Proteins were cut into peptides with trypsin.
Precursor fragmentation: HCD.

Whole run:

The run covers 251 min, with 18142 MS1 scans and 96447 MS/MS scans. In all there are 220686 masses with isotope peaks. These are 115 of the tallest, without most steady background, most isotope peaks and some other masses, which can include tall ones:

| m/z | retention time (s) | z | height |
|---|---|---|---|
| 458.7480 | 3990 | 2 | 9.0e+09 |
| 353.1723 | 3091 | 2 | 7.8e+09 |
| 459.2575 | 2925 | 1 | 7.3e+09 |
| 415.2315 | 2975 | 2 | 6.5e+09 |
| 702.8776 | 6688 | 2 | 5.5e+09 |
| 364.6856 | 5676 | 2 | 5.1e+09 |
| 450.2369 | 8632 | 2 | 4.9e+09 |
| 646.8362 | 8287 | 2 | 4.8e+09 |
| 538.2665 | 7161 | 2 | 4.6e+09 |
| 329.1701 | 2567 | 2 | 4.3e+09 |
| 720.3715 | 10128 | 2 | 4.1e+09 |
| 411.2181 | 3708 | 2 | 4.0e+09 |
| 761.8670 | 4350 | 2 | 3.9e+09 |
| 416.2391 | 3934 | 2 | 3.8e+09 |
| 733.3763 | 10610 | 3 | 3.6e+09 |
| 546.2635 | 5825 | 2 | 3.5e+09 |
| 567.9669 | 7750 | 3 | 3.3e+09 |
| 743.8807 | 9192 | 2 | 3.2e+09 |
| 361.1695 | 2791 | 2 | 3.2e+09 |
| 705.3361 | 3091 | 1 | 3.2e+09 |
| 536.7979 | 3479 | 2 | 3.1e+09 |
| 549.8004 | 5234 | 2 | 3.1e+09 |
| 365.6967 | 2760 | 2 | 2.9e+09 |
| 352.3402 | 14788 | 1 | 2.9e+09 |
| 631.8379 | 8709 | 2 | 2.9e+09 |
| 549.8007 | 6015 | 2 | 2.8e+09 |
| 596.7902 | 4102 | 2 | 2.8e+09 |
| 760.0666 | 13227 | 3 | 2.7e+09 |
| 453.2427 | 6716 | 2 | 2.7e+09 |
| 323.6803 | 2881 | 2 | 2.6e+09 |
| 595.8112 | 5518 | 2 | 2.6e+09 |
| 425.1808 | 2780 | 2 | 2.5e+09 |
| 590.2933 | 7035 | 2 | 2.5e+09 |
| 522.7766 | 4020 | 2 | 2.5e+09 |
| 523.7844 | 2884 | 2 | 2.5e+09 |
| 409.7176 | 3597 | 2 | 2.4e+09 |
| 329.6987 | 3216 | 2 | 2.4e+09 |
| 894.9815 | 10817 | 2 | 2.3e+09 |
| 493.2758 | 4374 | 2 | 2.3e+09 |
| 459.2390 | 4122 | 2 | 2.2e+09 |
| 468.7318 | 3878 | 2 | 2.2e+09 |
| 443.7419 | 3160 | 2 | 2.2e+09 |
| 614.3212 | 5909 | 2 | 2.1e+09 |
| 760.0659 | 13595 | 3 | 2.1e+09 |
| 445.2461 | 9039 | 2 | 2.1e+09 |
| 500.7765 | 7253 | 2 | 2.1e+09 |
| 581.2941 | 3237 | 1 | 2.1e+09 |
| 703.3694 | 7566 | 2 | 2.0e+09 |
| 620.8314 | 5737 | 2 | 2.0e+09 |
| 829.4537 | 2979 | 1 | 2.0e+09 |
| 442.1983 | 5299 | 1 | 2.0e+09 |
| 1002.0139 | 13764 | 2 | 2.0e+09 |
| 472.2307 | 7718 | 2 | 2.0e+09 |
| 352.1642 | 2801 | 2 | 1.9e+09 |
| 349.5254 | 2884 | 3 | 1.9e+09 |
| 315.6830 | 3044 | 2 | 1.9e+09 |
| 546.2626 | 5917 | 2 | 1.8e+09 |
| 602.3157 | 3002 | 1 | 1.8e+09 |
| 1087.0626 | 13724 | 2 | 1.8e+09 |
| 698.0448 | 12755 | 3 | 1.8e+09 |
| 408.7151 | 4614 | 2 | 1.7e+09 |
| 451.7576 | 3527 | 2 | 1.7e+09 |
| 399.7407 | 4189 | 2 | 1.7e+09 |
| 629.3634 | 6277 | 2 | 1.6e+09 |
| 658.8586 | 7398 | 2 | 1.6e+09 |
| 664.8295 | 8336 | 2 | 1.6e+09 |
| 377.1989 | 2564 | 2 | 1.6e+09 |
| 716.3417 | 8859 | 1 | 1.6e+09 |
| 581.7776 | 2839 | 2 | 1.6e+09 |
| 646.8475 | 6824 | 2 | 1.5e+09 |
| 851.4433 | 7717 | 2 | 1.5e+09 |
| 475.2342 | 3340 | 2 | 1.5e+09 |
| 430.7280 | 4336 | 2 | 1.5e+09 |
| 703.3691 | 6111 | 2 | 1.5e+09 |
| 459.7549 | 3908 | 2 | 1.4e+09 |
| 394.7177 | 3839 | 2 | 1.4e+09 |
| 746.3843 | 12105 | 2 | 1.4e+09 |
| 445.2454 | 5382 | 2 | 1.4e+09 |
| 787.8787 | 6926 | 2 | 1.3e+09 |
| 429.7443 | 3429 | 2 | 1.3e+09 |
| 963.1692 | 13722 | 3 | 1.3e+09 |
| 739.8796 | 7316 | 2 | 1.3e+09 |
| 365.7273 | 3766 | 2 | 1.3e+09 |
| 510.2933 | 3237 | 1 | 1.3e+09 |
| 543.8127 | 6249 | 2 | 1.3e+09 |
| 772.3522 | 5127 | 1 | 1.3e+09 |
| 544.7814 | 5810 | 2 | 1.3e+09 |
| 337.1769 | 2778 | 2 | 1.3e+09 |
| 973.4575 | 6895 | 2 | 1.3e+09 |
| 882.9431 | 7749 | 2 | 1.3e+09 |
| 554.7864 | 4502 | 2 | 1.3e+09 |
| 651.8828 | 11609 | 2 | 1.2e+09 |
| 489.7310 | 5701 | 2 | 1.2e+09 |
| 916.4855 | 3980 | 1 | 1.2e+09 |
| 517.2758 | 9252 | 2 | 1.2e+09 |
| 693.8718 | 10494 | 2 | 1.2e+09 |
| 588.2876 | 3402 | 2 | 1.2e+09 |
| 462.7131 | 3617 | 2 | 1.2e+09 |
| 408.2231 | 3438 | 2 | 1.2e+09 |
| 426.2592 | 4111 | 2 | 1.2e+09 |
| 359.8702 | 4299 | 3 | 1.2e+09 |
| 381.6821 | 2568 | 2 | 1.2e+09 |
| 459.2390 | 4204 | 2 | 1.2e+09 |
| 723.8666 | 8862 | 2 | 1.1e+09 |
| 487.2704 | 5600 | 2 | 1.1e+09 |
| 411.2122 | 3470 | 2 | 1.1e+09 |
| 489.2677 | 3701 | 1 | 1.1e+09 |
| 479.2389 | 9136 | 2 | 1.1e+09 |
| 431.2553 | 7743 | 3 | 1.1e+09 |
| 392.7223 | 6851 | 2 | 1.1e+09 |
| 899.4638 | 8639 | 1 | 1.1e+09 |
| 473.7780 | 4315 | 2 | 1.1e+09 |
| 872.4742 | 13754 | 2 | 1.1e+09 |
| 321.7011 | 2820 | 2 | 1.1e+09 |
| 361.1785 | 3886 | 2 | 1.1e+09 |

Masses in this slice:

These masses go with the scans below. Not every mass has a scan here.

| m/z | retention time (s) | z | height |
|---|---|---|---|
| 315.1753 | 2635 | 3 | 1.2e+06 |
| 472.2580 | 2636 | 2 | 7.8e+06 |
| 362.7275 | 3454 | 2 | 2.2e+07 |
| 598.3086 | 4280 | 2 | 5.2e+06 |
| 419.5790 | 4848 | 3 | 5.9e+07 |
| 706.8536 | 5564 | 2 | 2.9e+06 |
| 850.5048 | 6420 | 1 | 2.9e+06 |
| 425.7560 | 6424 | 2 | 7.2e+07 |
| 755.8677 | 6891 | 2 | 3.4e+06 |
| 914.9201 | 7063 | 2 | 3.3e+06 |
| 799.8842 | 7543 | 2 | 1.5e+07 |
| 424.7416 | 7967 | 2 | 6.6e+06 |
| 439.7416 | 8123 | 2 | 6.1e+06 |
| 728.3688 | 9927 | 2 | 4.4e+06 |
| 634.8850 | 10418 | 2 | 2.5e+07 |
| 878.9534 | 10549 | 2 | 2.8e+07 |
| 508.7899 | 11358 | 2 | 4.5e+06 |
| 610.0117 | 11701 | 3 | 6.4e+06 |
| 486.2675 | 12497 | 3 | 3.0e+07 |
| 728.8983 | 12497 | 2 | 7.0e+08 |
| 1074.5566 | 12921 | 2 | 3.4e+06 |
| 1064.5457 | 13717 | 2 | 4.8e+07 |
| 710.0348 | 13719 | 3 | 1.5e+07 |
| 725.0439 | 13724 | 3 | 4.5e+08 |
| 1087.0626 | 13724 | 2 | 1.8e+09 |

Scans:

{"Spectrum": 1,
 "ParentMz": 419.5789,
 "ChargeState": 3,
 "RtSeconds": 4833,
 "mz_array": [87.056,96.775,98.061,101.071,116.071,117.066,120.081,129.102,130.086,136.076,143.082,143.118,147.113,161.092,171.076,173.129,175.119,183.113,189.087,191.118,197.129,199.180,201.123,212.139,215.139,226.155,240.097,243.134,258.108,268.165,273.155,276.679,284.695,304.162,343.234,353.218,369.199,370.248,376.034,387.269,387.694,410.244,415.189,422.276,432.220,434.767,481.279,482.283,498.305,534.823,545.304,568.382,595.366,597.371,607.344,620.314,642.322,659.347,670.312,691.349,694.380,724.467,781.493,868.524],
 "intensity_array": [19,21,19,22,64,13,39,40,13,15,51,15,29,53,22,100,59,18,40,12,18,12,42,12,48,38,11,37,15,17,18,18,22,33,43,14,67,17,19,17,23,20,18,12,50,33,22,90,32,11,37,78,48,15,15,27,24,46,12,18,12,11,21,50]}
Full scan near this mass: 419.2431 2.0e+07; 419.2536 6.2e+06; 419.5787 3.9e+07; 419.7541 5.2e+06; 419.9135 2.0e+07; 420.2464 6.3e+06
Rank 1: KLQQVNLQER at M+1
ID confidence: 99%
Annotation:
- y1, 175.12
- y3, 432.22
- y5, 659.35
- y4, 545.30
- y2, 304.16
- b4, 498.31
- y5-NH3, 642.32
- immonium Q, 101.07
- b4-NH3, 481.28
- immonium N, 87.06
- y4++, 273.16
- y3-NH3, 415.19
- b3, 370.25
- b5, 597.37
- b3-NH3, 353.22

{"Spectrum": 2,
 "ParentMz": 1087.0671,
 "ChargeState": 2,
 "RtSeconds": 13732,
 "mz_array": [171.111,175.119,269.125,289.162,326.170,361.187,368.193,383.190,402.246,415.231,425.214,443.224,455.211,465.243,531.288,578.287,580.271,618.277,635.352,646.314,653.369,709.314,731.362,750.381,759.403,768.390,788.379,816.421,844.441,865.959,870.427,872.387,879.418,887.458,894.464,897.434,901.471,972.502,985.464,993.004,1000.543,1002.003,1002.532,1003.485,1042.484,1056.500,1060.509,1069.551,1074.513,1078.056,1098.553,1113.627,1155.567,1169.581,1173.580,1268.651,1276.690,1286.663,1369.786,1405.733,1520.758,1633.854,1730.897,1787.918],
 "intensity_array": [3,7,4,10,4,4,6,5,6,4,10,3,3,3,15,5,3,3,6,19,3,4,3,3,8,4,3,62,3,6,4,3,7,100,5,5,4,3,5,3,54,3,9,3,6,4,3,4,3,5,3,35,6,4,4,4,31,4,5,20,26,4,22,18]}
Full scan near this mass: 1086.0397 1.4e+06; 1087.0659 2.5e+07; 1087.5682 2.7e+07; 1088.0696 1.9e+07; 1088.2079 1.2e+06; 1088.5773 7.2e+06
Rank 1: VAGGTGPLDEYLIAGLDEINR
ID confidence: 99%
Annotation:
- y8, 887.46
- y7, 816.42
- y9, 1000.54
- y10, 1113.63
- y11, 1276.69
- y13, 1520.76
- y15, 1730.90
- y12, 1405.73
- y5, 646.31
- y16, 1787.92
- y4, 531.29
- y2, 289.16
- b6-H2O, 425.21
- y6, 759.40
- y1, 175.12
- b10-H2O, 879.42
- b8-H2O, 635.35
- b12-H2O, 1155.57
- y3, 402.25
- b11-H2O, 1042.48
- b5-H2O, 368.19
- y15++, 865.96
- internal GPLD, 383.19
- parent-H2O++, 1078.06
- b10, 897.43
- y16++, 894.46
- b12, 1173.58
- a6, 415.23
- y14, 1633.85
- b9, 768.39
- b13, 1286.66
- internal PLD, 326.17
- b13-H2O, 1268.65
- y8-NH3, 870.43
- internal PLDEYL, 731.36
- y19-H2O++, 993.00
- b9-H2O, 750.38
- b6, 443.22
- b2, 171.11
- y19++, 1002.00
- internal PLDEY, 618.28
- internal PLDE, 455.21

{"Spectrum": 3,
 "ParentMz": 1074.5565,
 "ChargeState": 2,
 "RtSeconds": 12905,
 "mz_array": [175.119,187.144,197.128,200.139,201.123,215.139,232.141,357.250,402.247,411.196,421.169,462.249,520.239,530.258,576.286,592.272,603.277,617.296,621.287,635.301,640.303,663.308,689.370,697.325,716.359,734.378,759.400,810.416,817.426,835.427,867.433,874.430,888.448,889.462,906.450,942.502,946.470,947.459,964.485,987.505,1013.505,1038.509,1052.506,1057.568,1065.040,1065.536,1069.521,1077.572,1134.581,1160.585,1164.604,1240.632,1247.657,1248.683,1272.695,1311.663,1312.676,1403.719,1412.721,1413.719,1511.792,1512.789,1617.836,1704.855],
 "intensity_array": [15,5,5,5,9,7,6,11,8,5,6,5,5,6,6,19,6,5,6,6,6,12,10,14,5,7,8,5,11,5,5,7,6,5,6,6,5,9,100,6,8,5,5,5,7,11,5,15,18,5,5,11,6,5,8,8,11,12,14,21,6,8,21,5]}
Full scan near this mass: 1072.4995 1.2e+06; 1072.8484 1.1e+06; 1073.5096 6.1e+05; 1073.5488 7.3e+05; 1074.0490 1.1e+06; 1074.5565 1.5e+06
Rank 1: AKENSPC[Carbamidomethyl]LIFIDEIDAVGR at M+1
ID confidence: 90%
Annotation:
- y14, 1617.84
- y10, 1134.58
- y1, 175.12
- parent-NH3++, 1065.54
- b9, 1013.51
- y4, 402.25
- y7, 759.40
- y8, 874.43
- parent-H2O++, 1065.04
- y11, 1247.66
- y9, 987.51
- b5, 530.26
- y2, 232.14
- y15, 1704.86
- b2, 200.14
- b10, 1160.59

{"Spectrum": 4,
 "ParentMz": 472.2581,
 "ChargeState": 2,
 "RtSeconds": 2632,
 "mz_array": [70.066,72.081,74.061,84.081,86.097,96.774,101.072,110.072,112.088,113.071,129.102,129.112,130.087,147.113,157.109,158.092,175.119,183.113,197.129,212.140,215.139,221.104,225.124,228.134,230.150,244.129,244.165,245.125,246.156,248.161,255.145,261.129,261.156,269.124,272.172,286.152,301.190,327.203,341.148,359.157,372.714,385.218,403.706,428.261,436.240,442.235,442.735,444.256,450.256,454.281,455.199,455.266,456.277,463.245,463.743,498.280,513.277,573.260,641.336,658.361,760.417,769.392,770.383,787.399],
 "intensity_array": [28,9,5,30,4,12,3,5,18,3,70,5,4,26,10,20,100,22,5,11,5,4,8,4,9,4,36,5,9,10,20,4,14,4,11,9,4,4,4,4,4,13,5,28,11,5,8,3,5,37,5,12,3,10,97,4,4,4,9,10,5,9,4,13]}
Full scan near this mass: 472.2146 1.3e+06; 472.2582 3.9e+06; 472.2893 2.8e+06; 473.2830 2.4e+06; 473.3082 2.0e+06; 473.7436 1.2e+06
Rank 1: REVQQQR
ID confidence: 99%
Annotation:
- y1, 175.12
- parent-NH3++, 463.74
- y1-NH3, 158.09
- immonium R-NH3, 112.09
- y6, 787.40
- b3, 385.22
- y1-H2O, 157.11
- parent-H2O++, 463.25
- y5, 658.36
- immonium V, 72.08
- b6, 769.39
- b5, 641.34
- b2, 286.15
- a1, 129.11
- b2-NH3, 269.12
- b4, 513.28
- y6-NH3, 770.38
- immonium Q, 101.07

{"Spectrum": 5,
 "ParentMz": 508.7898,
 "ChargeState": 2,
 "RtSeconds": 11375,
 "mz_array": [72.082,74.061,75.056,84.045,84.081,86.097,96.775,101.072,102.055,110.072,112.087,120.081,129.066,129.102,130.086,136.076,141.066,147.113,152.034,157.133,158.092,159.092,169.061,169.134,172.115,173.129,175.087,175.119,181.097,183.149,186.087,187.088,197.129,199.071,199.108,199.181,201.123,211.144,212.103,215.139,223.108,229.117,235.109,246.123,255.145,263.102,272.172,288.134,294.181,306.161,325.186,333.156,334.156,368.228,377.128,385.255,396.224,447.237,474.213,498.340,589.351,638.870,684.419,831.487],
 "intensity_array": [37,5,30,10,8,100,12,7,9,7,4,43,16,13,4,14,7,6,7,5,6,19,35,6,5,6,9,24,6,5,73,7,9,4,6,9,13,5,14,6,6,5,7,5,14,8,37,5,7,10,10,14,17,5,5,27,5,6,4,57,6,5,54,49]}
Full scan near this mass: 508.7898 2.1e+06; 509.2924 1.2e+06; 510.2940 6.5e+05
Rank 1: GQFWLIPR
ID confidence: 99%
Annotation:
- immonium L/I, 86.10
- b2, 186.09
- y4, 498.34
- y5, 684.42
- y6, 831.49
- immonium F, 120.08
- y2, 272.17
- b2-NH3, 169.06
- y3, 385.26
- y1, 175.12
- immonium W, 159.09
- internal FW, 334.16
- b3, 333.16
- y2-NH3, 255.15
- immonium Q-NH3, 84.05
- internal FW-CO, 306.16
- immonium Q, 101.07
- a2, 158.09
- internal FWL, 447.24
- y3-NH3, 368.23
- internal IP, 211.14
- internal IP-CO, 183.15
- immonium R-NH3, 112.09

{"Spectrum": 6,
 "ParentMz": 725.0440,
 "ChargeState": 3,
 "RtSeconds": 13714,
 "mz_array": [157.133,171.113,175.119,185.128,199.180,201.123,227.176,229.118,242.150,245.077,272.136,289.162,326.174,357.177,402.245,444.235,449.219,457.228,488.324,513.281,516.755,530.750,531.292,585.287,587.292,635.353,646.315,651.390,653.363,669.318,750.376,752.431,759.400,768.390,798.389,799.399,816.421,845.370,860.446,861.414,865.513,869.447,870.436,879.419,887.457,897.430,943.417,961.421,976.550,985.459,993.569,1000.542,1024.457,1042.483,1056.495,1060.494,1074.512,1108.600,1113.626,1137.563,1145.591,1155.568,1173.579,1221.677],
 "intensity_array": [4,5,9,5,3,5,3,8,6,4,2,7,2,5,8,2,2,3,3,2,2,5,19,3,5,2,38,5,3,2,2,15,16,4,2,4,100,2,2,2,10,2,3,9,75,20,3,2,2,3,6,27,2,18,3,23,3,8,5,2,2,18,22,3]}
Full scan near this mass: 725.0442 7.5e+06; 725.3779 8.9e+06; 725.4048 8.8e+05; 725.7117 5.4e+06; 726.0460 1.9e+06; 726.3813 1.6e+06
Same neutral mass as scan 2, at another charge and at about the same time. Shared peaks include that scan's y3, y4, y5, y6, y7, y8, y9 and y10.
Rank 1: VAGGTGPLDEYLIAGLDEINR
ID confidence: 99%
Annotation:
- y7, 816.42
- y8, 887.46
- y5, 646.32
- y9, 1000.54
- b11, 1060.49
- b12, 1173.58
- b10, 897.43
- y4, 531.29
- b12-H2O, 1155.57
- b11-H2O, 1042.48
- y6, 759.40
- b10-H2O, 879.42
- y1, 175.12
- internal LD, 229.12
- y3, 402.25
- y2, 289.16
- internal IAG, 242.15
- y10, 1113.63
- b2, 171.11
- internal LD-CO, 201.12
- internal EIN, 357.18
- internal IA, 185.13
- internal DE, 245.08
- internal IA-CO, 157.13
- y7-NH3, 799.40
- b9, 768.39
- internal LI-CO, 199.18
- b8, 653.36
- y8-NH3, 870.44
- internal LI, 227.18
- y8-H2O, 869.45
- b9-H2O, 750.38
- a12, 1145.59
- y4-H2O, 513.28
- b8-H2O, 635.35
- y8++, 444.24
- y2-NH3, 272.14
- internal PLD, 326.17

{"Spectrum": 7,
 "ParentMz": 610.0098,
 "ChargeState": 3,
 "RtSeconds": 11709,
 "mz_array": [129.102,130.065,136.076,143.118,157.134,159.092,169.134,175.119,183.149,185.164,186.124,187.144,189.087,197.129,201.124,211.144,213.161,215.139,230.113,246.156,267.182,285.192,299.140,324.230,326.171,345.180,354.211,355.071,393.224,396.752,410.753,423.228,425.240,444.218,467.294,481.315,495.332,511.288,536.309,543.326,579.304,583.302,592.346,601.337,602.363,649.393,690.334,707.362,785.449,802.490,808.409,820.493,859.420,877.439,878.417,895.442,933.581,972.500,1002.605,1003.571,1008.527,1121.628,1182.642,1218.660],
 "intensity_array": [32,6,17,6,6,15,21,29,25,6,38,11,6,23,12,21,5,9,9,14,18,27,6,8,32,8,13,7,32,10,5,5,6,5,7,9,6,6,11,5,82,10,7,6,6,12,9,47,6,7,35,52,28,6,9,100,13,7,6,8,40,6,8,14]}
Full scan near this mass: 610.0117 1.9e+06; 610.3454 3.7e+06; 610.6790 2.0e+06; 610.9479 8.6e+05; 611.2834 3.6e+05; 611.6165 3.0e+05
Rank 1: GKVPVEPLLSTQWFAR
ID confidence: 99%
Annotation:
- y7, 895.44
- y4, 579.30
- b8, 820.49
- y5, 707.36
- y8, 1008.53
- b2, 186.12
- y6, 808.41
- y3, 393.22
- internal PVE, 326.17
- y1, 175.12
- b3, 285.19
- internal PL-CO, 183.15
- internal VP, 197.13
- internal VP-CO, 169.13
- internal PL, 211.14
- b3-H2O, 267.18
- immonium W, 159.09
- y2, 246.16
- y10, 1218.66
- b7++, 354.21
- b9, 933.58
- internal PVEPLL, 649.39
- internal LS, 201.12
- internal PVEPL, 536.31
- internal TQ, 230.11
- y5-NH3, 690.33
- y7-NH3, 878.42
- b5, 481.32
- internal PLL, 324.23
- b6-H2O, 592.35
- b8-H2O, 802.49
- b9++, 467.29
- b10-H2O, 1002.61
- internal ST, 189.09
- internal VPVE, 425.24
- y7-H2O, 877.44
- b8++, 410.75

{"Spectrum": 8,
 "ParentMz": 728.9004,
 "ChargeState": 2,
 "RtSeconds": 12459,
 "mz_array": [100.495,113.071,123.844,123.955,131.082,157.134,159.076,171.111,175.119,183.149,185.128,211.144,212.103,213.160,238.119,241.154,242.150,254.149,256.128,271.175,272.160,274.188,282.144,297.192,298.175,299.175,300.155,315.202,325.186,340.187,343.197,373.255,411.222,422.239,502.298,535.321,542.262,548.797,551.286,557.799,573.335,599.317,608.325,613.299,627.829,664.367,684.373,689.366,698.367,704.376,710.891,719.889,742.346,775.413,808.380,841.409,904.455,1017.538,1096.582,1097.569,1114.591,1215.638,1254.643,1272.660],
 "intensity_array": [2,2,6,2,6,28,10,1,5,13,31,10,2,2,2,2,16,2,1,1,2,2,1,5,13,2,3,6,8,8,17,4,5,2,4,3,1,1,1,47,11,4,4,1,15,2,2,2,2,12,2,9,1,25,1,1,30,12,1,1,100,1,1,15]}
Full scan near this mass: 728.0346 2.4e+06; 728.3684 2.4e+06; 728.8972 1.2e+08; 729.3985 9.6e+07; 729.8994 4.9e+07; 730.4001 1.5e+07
Rank 1: no reliable match

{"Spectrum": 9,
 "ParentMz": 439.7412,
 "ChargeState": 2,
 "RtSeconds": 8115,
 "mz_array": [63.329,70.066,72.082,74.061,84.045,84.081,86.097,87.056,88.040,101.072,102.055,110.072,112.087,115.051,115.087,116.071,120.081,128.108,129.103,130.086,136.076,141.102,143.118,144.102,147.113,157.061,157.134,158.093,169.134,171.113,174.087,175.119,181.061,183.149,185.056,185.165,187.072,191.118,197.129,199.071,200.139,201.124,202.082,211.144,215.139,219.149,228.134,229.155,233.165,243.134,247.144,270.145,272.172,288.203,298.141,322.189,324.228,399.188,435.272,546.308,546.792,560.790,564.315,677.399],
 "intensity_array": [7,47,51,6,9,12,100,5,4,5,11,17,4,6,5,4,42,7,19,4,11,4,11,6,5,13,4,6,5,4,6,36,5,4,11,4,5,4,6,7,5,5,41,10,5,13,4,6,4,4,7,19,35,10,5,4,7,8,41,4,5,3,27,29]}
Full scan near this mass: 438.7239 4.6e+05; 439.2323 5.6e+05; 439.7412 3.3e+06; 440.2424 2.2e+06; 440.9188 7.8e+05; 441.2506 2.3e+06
Rank 1: SNLEFLR
ID confidence: 99%
Annotation:
- immonium L/I, 86.10
- immonium F, 120.08
- y3, 435.27
- b2, 202.08
- y1, 175.12
- y5, 677.40
- y4, 564.32
- b2-NH3, 185.06
- immonium E, 102.06
- y2, 288.20
- immonium E-H2O, 84.05
- a2, 174.09
- y1-NH3, 158.09
- internal NL-CO, 200.14
- immonium N, 87.06
- internal LE-CO, 215.14
- b3-NH3, 298.14
- y4-H2O, 546.31
- internal LE, 243.13
- immonium R-NH3, 112.09
- internal NL, 228.13

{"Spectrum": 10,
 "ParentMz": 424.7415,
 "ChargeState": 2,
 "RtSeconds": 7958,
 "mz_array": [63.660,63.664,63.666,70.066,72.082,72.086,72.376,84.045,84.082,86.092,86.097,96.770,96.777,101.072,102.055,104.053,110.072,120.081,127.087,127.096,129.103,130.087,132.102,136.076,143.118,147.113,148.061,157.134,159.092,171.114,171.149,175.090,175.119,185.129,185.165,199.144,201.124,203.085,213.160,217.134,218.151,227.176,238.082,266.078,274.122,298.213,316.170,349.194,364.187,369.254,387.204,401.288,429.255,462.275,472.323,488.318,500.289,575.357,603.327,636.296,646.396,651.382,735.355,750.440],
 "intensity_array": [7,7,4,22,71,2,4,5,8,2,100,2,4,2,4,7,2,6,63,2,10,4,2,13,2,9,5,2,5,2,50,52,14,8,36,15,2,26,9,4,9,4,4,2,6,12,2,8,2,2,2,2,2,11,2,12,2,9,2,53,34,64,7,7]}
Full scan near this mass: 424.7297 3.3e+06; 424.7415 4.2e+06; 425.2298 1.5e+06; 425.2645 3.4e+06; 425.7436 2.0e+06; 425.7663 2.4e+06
Rank 1: AMALLMAK
ID confidence: 99%
Annotation:
- immonium L/I, 86.10
- a2, 175.09
- y6, 646.40
- b2, 203.09
- internal ALL, 298.21
- y4, 462.28
- y1-H2O, 129.10
- y1, 147.11
- y2, 218.15
- y5, 575.36
- immonium K-NH3, 84.08
- y3, 349.19
- immonium M, 104.05
- b3, 274.12
- y1-NH3, 130.09
- b5, 500.29
- y2-NH3, 201.12
- b4, 387.20
- internal MAL, 316.17
- internal MALL, 429.26

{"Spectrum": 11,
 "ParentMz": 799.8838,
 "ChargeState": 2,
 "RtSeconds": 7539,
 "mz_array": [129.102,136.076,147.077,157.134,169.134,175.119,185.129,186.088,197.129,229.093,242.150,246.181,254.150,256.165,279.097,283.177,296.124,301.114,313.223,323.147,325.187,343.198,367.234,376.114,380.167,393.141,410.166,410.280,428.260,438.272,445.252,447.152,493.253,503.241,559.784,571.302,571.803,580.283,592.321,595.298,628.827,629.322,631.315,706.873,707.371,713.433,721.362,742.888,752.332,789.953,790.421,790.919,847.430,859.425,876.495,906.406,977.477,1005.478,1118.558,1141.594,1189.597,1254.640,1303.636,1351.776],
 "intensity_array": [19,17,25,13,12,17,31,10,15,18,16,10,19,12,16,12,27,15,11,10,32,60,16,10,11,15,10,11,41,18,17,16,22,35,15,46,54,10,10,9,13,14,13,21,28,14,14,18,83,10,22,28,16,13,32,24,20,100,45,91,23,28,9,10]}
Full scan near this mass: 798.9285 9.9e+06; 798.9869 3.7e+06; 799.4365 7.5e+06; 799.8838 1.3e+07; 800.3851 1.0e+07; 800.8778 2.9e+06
Rank 1: ANHGISGDPGVIANNY
ID confidence: 99%
Annotation:
- b11, 1005.48
- b8, 752.33
- b12, 1118.56
- b11++, 503.24
- y2, 296.12
- b10, 906.41
- b13, 1189.60
- b5, 493.25
- a11, 977.48
- internal PGV, 254.15
- internal PGVIA, 438.27
- immonium Y, 136.08
- internal PGVI, 367.23
- y8, 847.43
- y2-NH3, 279.10
- y3-NH3, 393.14
- b12++, 559.78
- b4, 380.17
- y3, 410.17
- b3, 323.15
- b2, 186.09
- b6, 580.28
- b13++, 595.30
- b14, 1303.64

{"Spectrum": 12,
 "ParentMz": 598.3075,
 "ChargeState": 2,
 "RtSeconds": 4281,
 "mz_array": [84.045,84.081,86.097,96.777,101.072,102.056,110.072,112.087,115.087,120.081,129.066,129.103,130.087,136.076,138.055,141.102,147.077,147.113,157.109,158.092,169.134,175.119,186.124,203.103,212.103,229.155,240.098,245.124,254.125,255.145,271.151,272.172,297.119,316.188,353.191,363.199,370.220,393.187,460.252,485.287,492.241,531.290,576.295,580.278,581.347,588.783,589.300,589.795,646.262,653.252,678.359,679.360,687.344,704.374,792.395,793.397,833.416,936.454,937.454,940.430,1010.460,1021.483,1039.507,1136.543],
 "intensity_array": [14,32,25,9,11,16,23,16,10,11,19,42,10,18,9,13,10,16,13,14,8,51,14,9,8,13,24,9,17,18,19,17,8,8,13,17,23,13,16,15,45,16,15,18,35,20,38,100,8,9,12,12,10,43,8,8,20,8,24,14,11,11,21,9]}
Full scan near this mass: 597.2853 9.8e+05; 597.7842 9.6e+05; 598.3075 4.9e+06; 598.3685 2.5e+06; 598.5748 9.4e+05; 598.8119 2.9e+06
Rank 1: RVYLGDETSR
ID confidence: 99%
Annotation:
- parent-NH3++, 589.80
- y1, 175.12
- y4, 492.24
- b6, 704.37
- parent-H2O++, 589.30
- immonium L/I, 86.10
- y9, 1039.51
- b7, 833.42
- immonium Y, 136.08
- y3, 363.20
- immonium E, 102.06
- immonium R-NH3, 112.09
- y8, 940.43
- immonium E-H2O, 84.05
- y1-NH3, 158.09
- y1-H2O, 157.11
- b6-NH3, 687.34
- y2-NH3, 245.12

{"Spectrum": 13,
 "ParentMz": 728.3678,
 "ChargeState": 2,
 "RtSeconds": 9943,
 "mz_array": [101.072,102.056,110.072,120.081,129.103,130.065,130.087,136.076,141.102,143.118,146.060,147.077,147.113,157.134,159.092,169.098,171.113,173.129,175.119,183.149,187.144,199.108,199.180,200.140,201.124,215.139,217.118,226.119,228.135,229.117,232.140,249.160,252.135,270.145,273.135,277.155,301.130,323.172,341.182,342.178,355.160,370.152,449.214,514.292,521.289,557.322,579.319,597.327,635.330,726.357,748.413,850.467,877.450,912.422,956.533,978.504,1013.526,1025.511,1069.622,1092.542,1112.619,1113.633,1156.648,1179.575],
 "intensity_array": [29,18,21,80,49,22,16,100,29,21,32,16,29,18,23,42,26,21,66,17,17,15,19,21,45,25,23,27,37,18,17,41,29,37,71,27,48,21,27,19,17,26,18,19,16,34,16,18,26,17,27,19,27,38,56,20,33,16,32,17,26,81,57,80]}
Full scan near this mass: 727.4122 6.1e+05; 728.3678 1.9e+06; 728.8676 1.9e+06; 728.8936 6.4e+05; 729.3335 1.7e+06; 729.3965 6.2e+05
Rank 1: YLSNTELNAAFGR
ID confidence: 99%
Annotation:
- immonium Y, 136.08
- y11, 1179.58
- immonium F, 120.08
- y1, 175.12
- a2, 249.16
- y8, 877.45
- y7, 748.41
- b2, 277.16
- y6, 635.33
- y9, 978.50
- immonium E, 102.06
- y10, 1092.54
- y2, 232.14
- y5, 521.29

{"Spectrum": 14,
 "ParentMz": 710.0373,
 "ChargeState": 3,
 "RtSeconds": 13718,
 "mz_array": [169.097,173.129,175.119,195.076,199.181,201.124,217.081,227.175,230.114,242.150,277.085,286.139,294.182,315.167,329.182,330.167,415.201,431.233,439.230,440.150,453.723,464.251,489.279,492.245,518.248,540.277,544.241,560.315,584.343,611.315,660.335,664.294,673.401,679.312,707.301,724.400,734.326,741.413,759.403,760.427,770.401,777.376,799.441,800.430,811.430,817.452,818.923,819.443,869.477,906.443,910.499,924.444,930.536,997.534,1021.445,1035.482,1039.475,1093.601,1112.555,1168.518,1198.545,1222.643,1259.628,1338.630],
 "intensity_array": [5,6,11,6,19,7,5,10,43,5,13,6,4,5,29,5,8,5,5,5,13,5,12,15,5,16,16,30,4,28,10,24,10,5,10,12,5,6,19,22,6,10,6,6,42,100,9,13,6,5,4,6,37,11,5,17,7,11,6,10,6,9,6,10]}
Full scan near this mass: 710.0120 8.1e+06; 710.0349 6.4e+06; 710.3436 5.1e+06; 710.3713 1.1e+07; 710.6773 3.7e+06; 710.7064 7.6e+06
Rank 1: LSNVAVDAVFDSVSIATTYR
ID confidence: 99%
Annotation:
- y7, 811.43
- y5, 611.32
- y4, 540.28
- y6, 724.40
- y1, 175.12
- y9, 997.53
- b2, 201.12
- b9, 869.48
- a2, 173.13
- y10, 1112.56
- y11, 1259.63
- b8, 770.40
- internal AVD, 286.14
- y3, 439.23
- b3, 315.17
- y8, 910.50
- b6, 584.34

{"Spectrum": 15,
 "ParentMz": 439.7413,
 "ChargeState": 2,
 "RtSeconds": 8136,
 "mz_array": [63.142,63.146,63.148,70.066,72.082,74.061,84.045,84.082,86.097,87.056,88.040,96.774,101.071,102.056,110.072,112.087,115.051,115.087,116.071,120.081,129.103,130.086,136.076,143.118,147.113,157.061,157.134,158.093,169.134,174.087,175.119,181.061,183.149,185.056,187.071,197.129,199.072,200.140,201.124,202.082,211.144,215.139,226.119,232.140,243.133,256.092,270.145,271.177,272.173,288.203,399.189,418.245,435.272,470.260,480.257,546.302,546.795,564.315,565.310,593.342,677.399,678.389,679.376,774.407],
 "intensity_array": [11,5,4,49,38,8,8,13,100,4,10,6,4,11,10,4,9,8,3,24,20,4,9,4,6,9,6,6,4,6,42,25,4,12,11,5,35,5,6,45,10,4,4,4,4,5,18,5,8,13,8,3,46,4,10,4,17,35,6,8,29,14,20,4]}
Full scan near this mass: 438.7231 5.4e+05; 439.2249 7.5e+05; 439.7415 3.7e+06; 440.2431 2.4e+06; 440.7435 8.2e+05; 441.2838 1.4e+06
The same precursor as scan 9 and at about the same time. Recurring here: scan 9's b2, y1, y2, y3, y4 and y5.
Rank 1: SNLEFLR
ID confidence: 99%
Annotation:
- immonium L/I, 86.10
- y3, 435.27
- b2, 202.08
- y1, 175.12
- y4, 564.32
- y5, 677.40
- immonium F, 120.08
- y2, 288.20
- b2-NH3, 185.06
- immonium E, 102.06
- immonium E-H2O, 84.05
- a2, 174.09
- y1-NH3, 158.09
- y2-NH3, 271.18
- internal LE-CO, 215.14
- immonium R-NH3, 112.09
- y4-H2O, 546.30
- immonium N, 87.06
- internal LE, 243.13
- y3-NH3, 418.25

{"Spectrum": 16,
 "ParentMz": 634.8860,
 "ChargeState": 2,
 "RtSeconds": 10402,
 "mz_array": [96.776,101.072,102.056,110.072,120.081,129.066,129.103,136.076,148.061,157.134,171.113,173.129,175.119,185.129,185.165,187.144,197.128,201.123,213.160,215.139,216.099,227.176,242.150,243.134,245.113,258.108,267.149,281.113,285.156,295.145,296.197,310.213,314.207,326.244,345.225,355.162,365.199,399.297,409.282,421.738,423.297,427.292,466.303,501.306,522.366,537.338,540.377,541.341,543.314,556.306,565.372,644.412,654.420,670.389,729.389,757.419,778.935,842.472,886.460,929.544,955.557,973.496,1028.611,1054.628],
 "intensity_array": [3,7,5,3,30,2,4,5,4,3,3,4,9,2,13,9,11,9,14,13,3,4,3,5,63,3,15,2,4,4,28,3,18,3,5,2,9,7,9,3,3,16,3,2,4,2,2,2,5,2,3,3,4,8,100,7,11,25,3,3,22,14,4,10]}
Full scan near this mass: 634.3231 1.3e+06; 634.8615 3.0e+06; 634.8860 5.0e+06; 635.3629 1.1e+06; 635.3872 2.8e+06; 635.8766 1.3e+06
Rank 1: no reliable match

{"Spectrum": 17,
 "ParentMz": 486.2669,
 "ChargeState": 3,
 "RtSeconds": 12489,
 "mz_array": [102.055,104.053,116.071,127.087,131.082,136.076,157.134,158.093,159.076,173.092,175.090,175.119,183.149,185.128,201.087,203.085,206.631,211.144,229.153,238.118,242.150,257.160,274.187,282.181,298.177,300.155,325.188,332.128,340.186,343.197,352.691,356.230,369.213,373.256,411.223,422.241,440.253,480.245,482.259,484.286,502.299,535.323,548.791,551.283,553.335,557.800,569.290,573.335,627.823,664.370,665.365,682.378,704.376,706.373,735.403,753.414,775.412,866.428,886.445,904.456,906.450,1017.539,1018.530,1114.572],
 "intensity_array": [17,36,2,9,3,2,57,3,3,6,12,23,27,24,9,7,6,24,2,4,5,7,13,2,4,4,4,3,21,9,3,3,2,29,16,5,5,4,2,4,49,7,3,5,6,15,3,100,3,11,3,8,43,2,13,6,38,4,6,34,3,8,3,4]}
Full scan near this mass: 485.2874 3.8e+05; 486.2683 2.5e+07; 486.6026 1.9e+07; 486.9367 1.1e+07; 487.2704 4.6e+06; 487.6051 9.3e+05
Rank 1: no peptide assigned

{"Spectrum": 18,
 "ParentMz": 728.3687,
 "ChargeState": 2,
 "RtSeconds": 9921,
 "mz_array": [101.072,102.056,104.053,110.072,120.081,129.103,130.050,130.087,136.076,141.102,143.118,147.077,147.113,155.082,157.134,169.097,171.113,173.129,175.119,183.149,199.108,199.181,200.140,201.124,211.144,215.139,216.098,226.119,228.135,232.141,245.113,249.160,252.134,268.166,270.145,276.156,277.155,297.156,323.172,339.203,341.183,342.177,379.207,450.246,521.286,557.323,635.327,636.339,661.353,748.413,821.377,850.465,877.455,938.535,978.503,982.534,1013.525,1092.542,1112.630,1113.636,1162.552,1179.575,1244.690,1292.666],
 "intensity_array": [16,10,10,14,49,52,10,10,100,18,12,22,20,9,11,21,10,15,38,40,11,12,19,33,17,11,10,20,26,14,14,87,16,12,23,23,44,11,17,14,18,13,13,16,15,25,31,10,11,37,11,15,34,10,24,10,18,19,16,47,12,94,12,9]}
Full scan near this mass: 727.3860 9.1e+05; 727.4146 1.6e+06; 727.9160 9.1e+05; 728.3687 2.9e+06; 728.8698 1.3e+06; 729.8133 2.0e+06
The same precursor as scan 13 and at about the same time. Shared peaks include that scan's y2, y5, y6, y7, y8, y9, y10 and y11.
Rank 1: YLSNTELNAAFGR
ID confidence: 99%
Annotation:
- immonium Y, 136.08
- y11, 1179.58
- a2, 249.16
- immonium F, 120.08
- b2, 277.16
- y1, 175.12
- y7, 748.41
- y8, 877.46
- internal LS, 201.12
- y6, 635.33
- internal LN, 228.14
- y9, 978.50
- y10, 1092.54
- internal LN-CO, 200.14
- y4, 450.25
- internal LS-CO, 173.13
- y5, 521.29
- y2, 232.14
- y3, 379.21
- y11-NH3, 1162.55
- internal NT, 216.10
- immonium E, 102.06
- y12, 1292.67

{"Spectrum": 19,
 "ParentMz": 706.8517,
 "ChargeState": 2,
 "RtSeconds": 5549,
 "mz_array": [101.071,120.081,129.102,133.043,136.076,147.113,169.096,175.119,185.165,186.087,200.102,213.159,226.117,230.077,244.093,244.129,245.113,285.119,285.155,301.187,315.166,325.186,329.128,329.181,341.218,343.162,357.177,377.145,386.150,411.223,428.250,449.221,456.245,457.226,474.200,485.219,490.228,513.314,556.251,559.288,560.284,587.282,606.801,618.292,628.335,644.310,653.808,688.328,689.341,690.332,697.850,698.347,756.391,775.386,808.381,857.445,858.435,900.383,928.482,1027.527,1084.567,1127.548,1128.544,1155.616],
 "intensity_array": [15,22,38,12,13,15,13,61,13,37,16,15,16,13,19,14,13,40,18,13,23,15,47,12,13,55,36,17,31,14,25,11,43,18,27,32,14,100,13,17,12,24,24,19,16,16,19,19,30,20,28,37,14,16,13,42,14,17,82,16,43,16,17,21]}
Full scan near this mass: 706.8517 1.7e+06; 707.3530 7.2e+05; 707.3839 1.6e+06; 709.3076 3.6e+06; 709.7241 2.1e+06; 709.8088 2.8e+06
Rank 1: C[Carbamidomethyl]PAGVATQDPQLR
ID confidence: 99%
Annotation:
- y4, 513.31
- y8, 928.48
- y1, 175.12
- b3, 329.13
- y10, 1084.57
- y7, 857.45
- parent-NH3++, 698.35
- b5, 485.22
- b4, 386.15
- parent-H2O++, 697.85
- y11, 1155.62
- b9, 900.38
- internal PAG, 226.12
- y5, 628.34
- internal PAGV, 325.19
- immonium Q, 101.07
- y6, 756.39
- b6, 556.25
- internal GVAT, 329.18
- a1, 133.04

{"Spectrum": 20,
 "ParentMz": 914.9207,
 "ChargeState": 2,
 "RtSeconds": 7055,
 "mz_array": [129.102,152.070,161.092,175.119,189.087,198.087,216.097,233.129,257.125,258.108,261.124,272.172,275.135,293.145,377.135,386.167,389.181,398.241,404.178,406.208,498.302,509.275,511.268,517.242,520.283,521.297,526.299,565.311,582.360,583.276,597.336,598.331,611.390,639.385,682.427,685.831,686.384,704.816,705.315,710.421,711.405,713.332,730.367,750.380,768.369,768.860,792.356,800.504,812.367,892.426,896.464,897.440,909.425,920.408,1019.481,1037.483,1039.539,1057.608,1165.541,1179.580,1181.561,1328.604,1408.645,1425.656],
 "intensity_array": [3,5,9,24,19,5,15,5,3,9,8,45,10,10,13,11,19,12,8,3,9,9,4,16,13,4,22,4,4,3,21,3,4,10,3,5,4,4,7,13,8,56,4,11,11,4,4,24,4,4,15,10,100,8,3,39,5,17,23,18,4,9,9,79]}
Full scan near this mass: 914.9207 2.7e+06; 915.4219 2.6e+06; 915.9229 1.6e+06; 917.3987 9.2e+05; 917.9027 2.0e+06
Rank 1: TSSQPYQQPSC[Carbamidomethyl]GSVFR
ID confidence: 99%
Annotation:
- y8, 909.43
- y12, 1425.66
- y12++, 713.33
- y9, 1037.48
- y1, 175.12
- y10, 1165.54
- b2, 189.09
- internal QPY, 389.18
- internal QPYQ, 517.24
- internal SQ, 216.10
- b4-H2O, 386.17
- b3-H2O, 258.11
- y11, 1328.60
- a2, 161.09
- b8, 920.41
- internal PY, 261.12
- b4, 404.18
- internal PY-CO, 233.13
- internal SQ-H2O, 198.09
- y5, 565.31
- b7, 792.36
- y7, 812.37
- y12-NH3++, 704.82
- internal QQ, 257.13
- y10++, 583.28
- y9-H2O, 1019.48

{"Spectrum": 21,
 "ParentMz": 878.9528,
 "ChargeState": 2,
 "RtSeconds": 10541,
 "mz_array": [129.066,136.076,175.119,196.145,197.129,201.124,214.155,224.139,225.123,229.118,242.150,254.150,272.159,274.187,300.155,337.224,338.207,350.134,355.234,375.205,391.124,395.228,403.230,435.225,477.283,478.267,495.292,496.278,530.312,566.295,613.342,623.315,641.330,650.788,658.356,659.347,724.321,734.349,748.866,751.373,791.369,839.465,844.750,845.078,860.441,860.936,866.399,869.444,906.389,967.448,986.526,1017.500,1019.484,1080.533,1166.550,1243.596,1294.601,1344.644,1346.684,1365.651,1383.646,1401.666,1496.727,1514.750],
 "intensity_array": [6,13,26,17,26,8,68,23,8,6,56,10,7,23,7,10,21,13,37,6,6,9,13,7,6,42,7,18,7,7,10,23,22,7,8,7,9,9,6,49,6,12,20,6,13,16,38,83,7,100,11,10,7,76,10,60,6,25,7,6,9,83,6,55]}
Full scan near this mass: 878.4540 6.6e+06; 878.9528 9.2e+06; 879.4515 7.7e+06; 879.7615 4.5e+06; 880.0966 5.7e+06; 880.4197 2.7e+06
Rank 1: QLLSTYLGEQGYEVR at M+1
ID confidence: 99%
Annotation:
- parent-H2O++, 869.44
- y12, 1401.67
- a2, 214.16
- b2, 242.15
- y13, 1514.75
- y6, 751.37
- b3, 355.23
- y1, 175.12
- y2, 274.19
- b2-H2O, 224.14
- y5, 623.32
- b3-NH3, 338.21
- immonium Y, 136.08
- internal GYE, 350.13
- y3, 403.23
- b3-H2O, 337.22
- y12-H2O, 1383.65
- y6-NH3, 734.35
- internal LS, 201.12
- b2-NH3, 225.12
- internal TYLG, 435.23
- internal LGE, 300.16
- y4, 566.30
- y13-H2O, 1496.73
- y13-H2O++, 748.87
- internal EV, 229.12

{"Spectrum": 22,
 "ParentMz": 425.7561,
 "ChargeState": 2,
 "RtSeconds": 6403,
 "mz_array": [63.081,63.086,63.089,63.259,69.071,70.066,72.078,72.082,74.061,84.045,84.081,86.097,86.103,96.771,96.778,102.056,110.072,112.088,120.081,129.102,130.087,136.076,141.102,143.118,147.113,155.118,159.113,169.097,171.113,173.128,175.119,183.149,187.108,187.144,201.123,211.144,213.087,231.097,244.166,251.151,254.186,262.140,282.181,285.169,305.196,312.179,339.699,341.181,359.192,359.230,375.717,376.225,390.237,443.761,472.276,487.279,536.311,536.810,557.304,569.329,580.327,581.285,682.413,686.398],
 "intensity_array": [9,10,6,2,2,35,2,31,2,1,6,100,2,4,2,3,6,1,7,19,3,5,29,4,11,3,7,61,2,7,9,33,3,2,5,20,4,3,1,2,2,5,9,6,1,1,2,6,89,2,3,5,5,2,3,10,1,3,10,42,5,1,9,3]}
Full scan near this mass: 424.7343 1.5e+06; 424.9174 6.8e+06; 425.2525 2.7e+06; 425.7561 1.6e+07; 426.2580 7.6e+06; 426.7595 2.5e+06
Rank 1: APIPIPDK
ID confidence: 99%
Annotation:
- immonium L/I, 86.10
- y3, 359.19
- b2, 169.10
- y5, 569.33
- immonium P, 70.07
- internal PI-CO, 183.15
- a2, 141.10
- internal PI, 211.14
- y1-H2O, 129.10
- y1, 147.11
- y6, 682.41
- b3, 282.18
- y3-H2O, 341.18
- y5++, 285.17
- immonium K-NH3, 84.08
- y2, 262.14
- y7++, 390.24
- internal PD, 213.09
- y1-NH3, 130.09
- y4, 472.28
- a3, 254.19

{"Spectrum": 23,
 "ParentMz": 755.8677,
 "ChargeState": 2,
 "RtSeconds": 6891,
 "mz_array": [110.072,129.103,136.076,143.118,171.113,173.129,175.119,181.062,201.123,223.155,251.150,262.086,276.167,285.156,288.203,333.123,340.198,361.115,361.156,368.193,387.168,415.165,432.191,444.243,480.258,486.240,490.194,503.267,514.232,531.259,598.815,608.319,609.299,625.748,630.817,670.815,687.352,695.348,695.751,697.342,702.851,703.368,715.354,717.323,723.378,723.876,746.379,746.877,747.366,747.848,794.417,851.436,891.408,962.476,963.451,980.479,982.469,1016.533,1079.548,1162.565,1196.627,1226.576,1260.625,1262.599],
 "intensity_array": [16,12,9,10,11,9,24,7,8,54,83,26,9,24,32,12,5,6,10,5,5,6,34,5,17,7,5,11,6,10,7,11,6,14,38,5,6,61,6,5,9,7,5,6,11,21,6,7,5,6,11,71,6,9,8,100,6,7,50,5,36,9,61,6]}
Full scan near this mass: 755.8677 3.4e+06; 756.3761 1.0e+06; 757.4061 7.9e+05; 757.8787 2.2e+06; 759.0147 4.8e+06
Rank 1: VANM[Oxidation]VEGVSQGFTR
ID confidence: 99%
Annotation:
- y9, 980.48
- y8, 851.44
- y6, 695.35
- y10, 1079.55
- b4, 432.19
- internal NM[Oxidation], 262.09
- y1, 175.12
- b3, 285.16
- y4, 480.26
- internal ANM[Oxidation], 333.12
- a5, 503.27
- b2, 171.11
- y7, 794.42
- y5, 608.32
- b5, 531.26
- internal NM[Oxidation]V, 361.16
- a2, 143.12
- y9-H2O, 962.48
- y2, 276.17
- y11, 1226.58
- y9-NH3, 963.45
- b5-NH3, 514.23
- b4-NH3, 415.17
- b7, 717.32
- internal NM[Oxidation]VE, 490.19
- b4-CH4SO, 368.19
- y12++, 670.82

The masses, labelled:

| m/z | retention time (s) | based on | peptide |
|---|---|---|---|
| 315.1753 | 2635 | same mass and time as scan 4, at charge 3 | REVQQQR |
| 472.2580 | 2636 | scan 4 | REVQQQR |
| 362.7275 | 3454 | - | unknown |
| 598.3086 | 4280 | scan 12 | RVYLGDETSR |
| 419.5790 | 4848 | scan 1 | KLQQVNLQER at M+1 |
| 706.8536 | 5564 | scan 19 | C[Carbamidomethyl]PAGVATQDPQLR |
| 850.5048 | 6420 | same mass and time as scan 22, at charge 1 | APIPIPDK |
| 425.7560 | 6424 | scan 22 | APIPIPDK |
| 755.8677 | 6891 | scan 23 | VANM[Oxidation]VEGVSQGFTR |
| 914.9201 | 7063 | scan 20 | TSSQPYQQPSC[Carbamidomethyl]GSVFR |
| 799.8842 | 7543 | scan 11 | ANHGISGDPGVIANNY |
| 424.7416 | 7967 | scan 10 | AMALLMAK |
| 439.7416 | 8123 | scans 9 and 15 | SNLEFLR |
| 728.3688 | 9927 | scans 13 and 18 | YLSNTELNAAFGR |
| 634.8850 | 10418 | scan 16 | unknown |
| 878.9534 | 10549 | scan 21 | QLLSTYLGEQGYEVR at M+1 |
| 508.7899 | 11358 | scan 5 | GQFWLIPR |
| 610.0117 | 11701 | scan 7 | GKVPVEPLLSTQWFAR |
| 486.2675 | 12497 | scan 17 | unknown |
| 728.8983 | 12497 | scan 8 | unknown |
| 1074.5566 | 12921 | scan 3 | AKENSPC[Carbamidomethyl]LIFIDEIDAVGR at M+1 |
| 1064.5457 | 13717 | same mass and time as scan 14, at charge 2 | LSNVAVDAVFDSVSIATTYR |
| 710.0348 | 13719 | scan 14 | LSNVAVDAVFDSVSIATTYR |
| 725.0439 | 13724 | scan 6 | VAGGTGPLDEYLIAGLDEINR |
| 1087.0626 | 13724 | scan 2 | VAGGTGPLDEYLIAGLDEINR |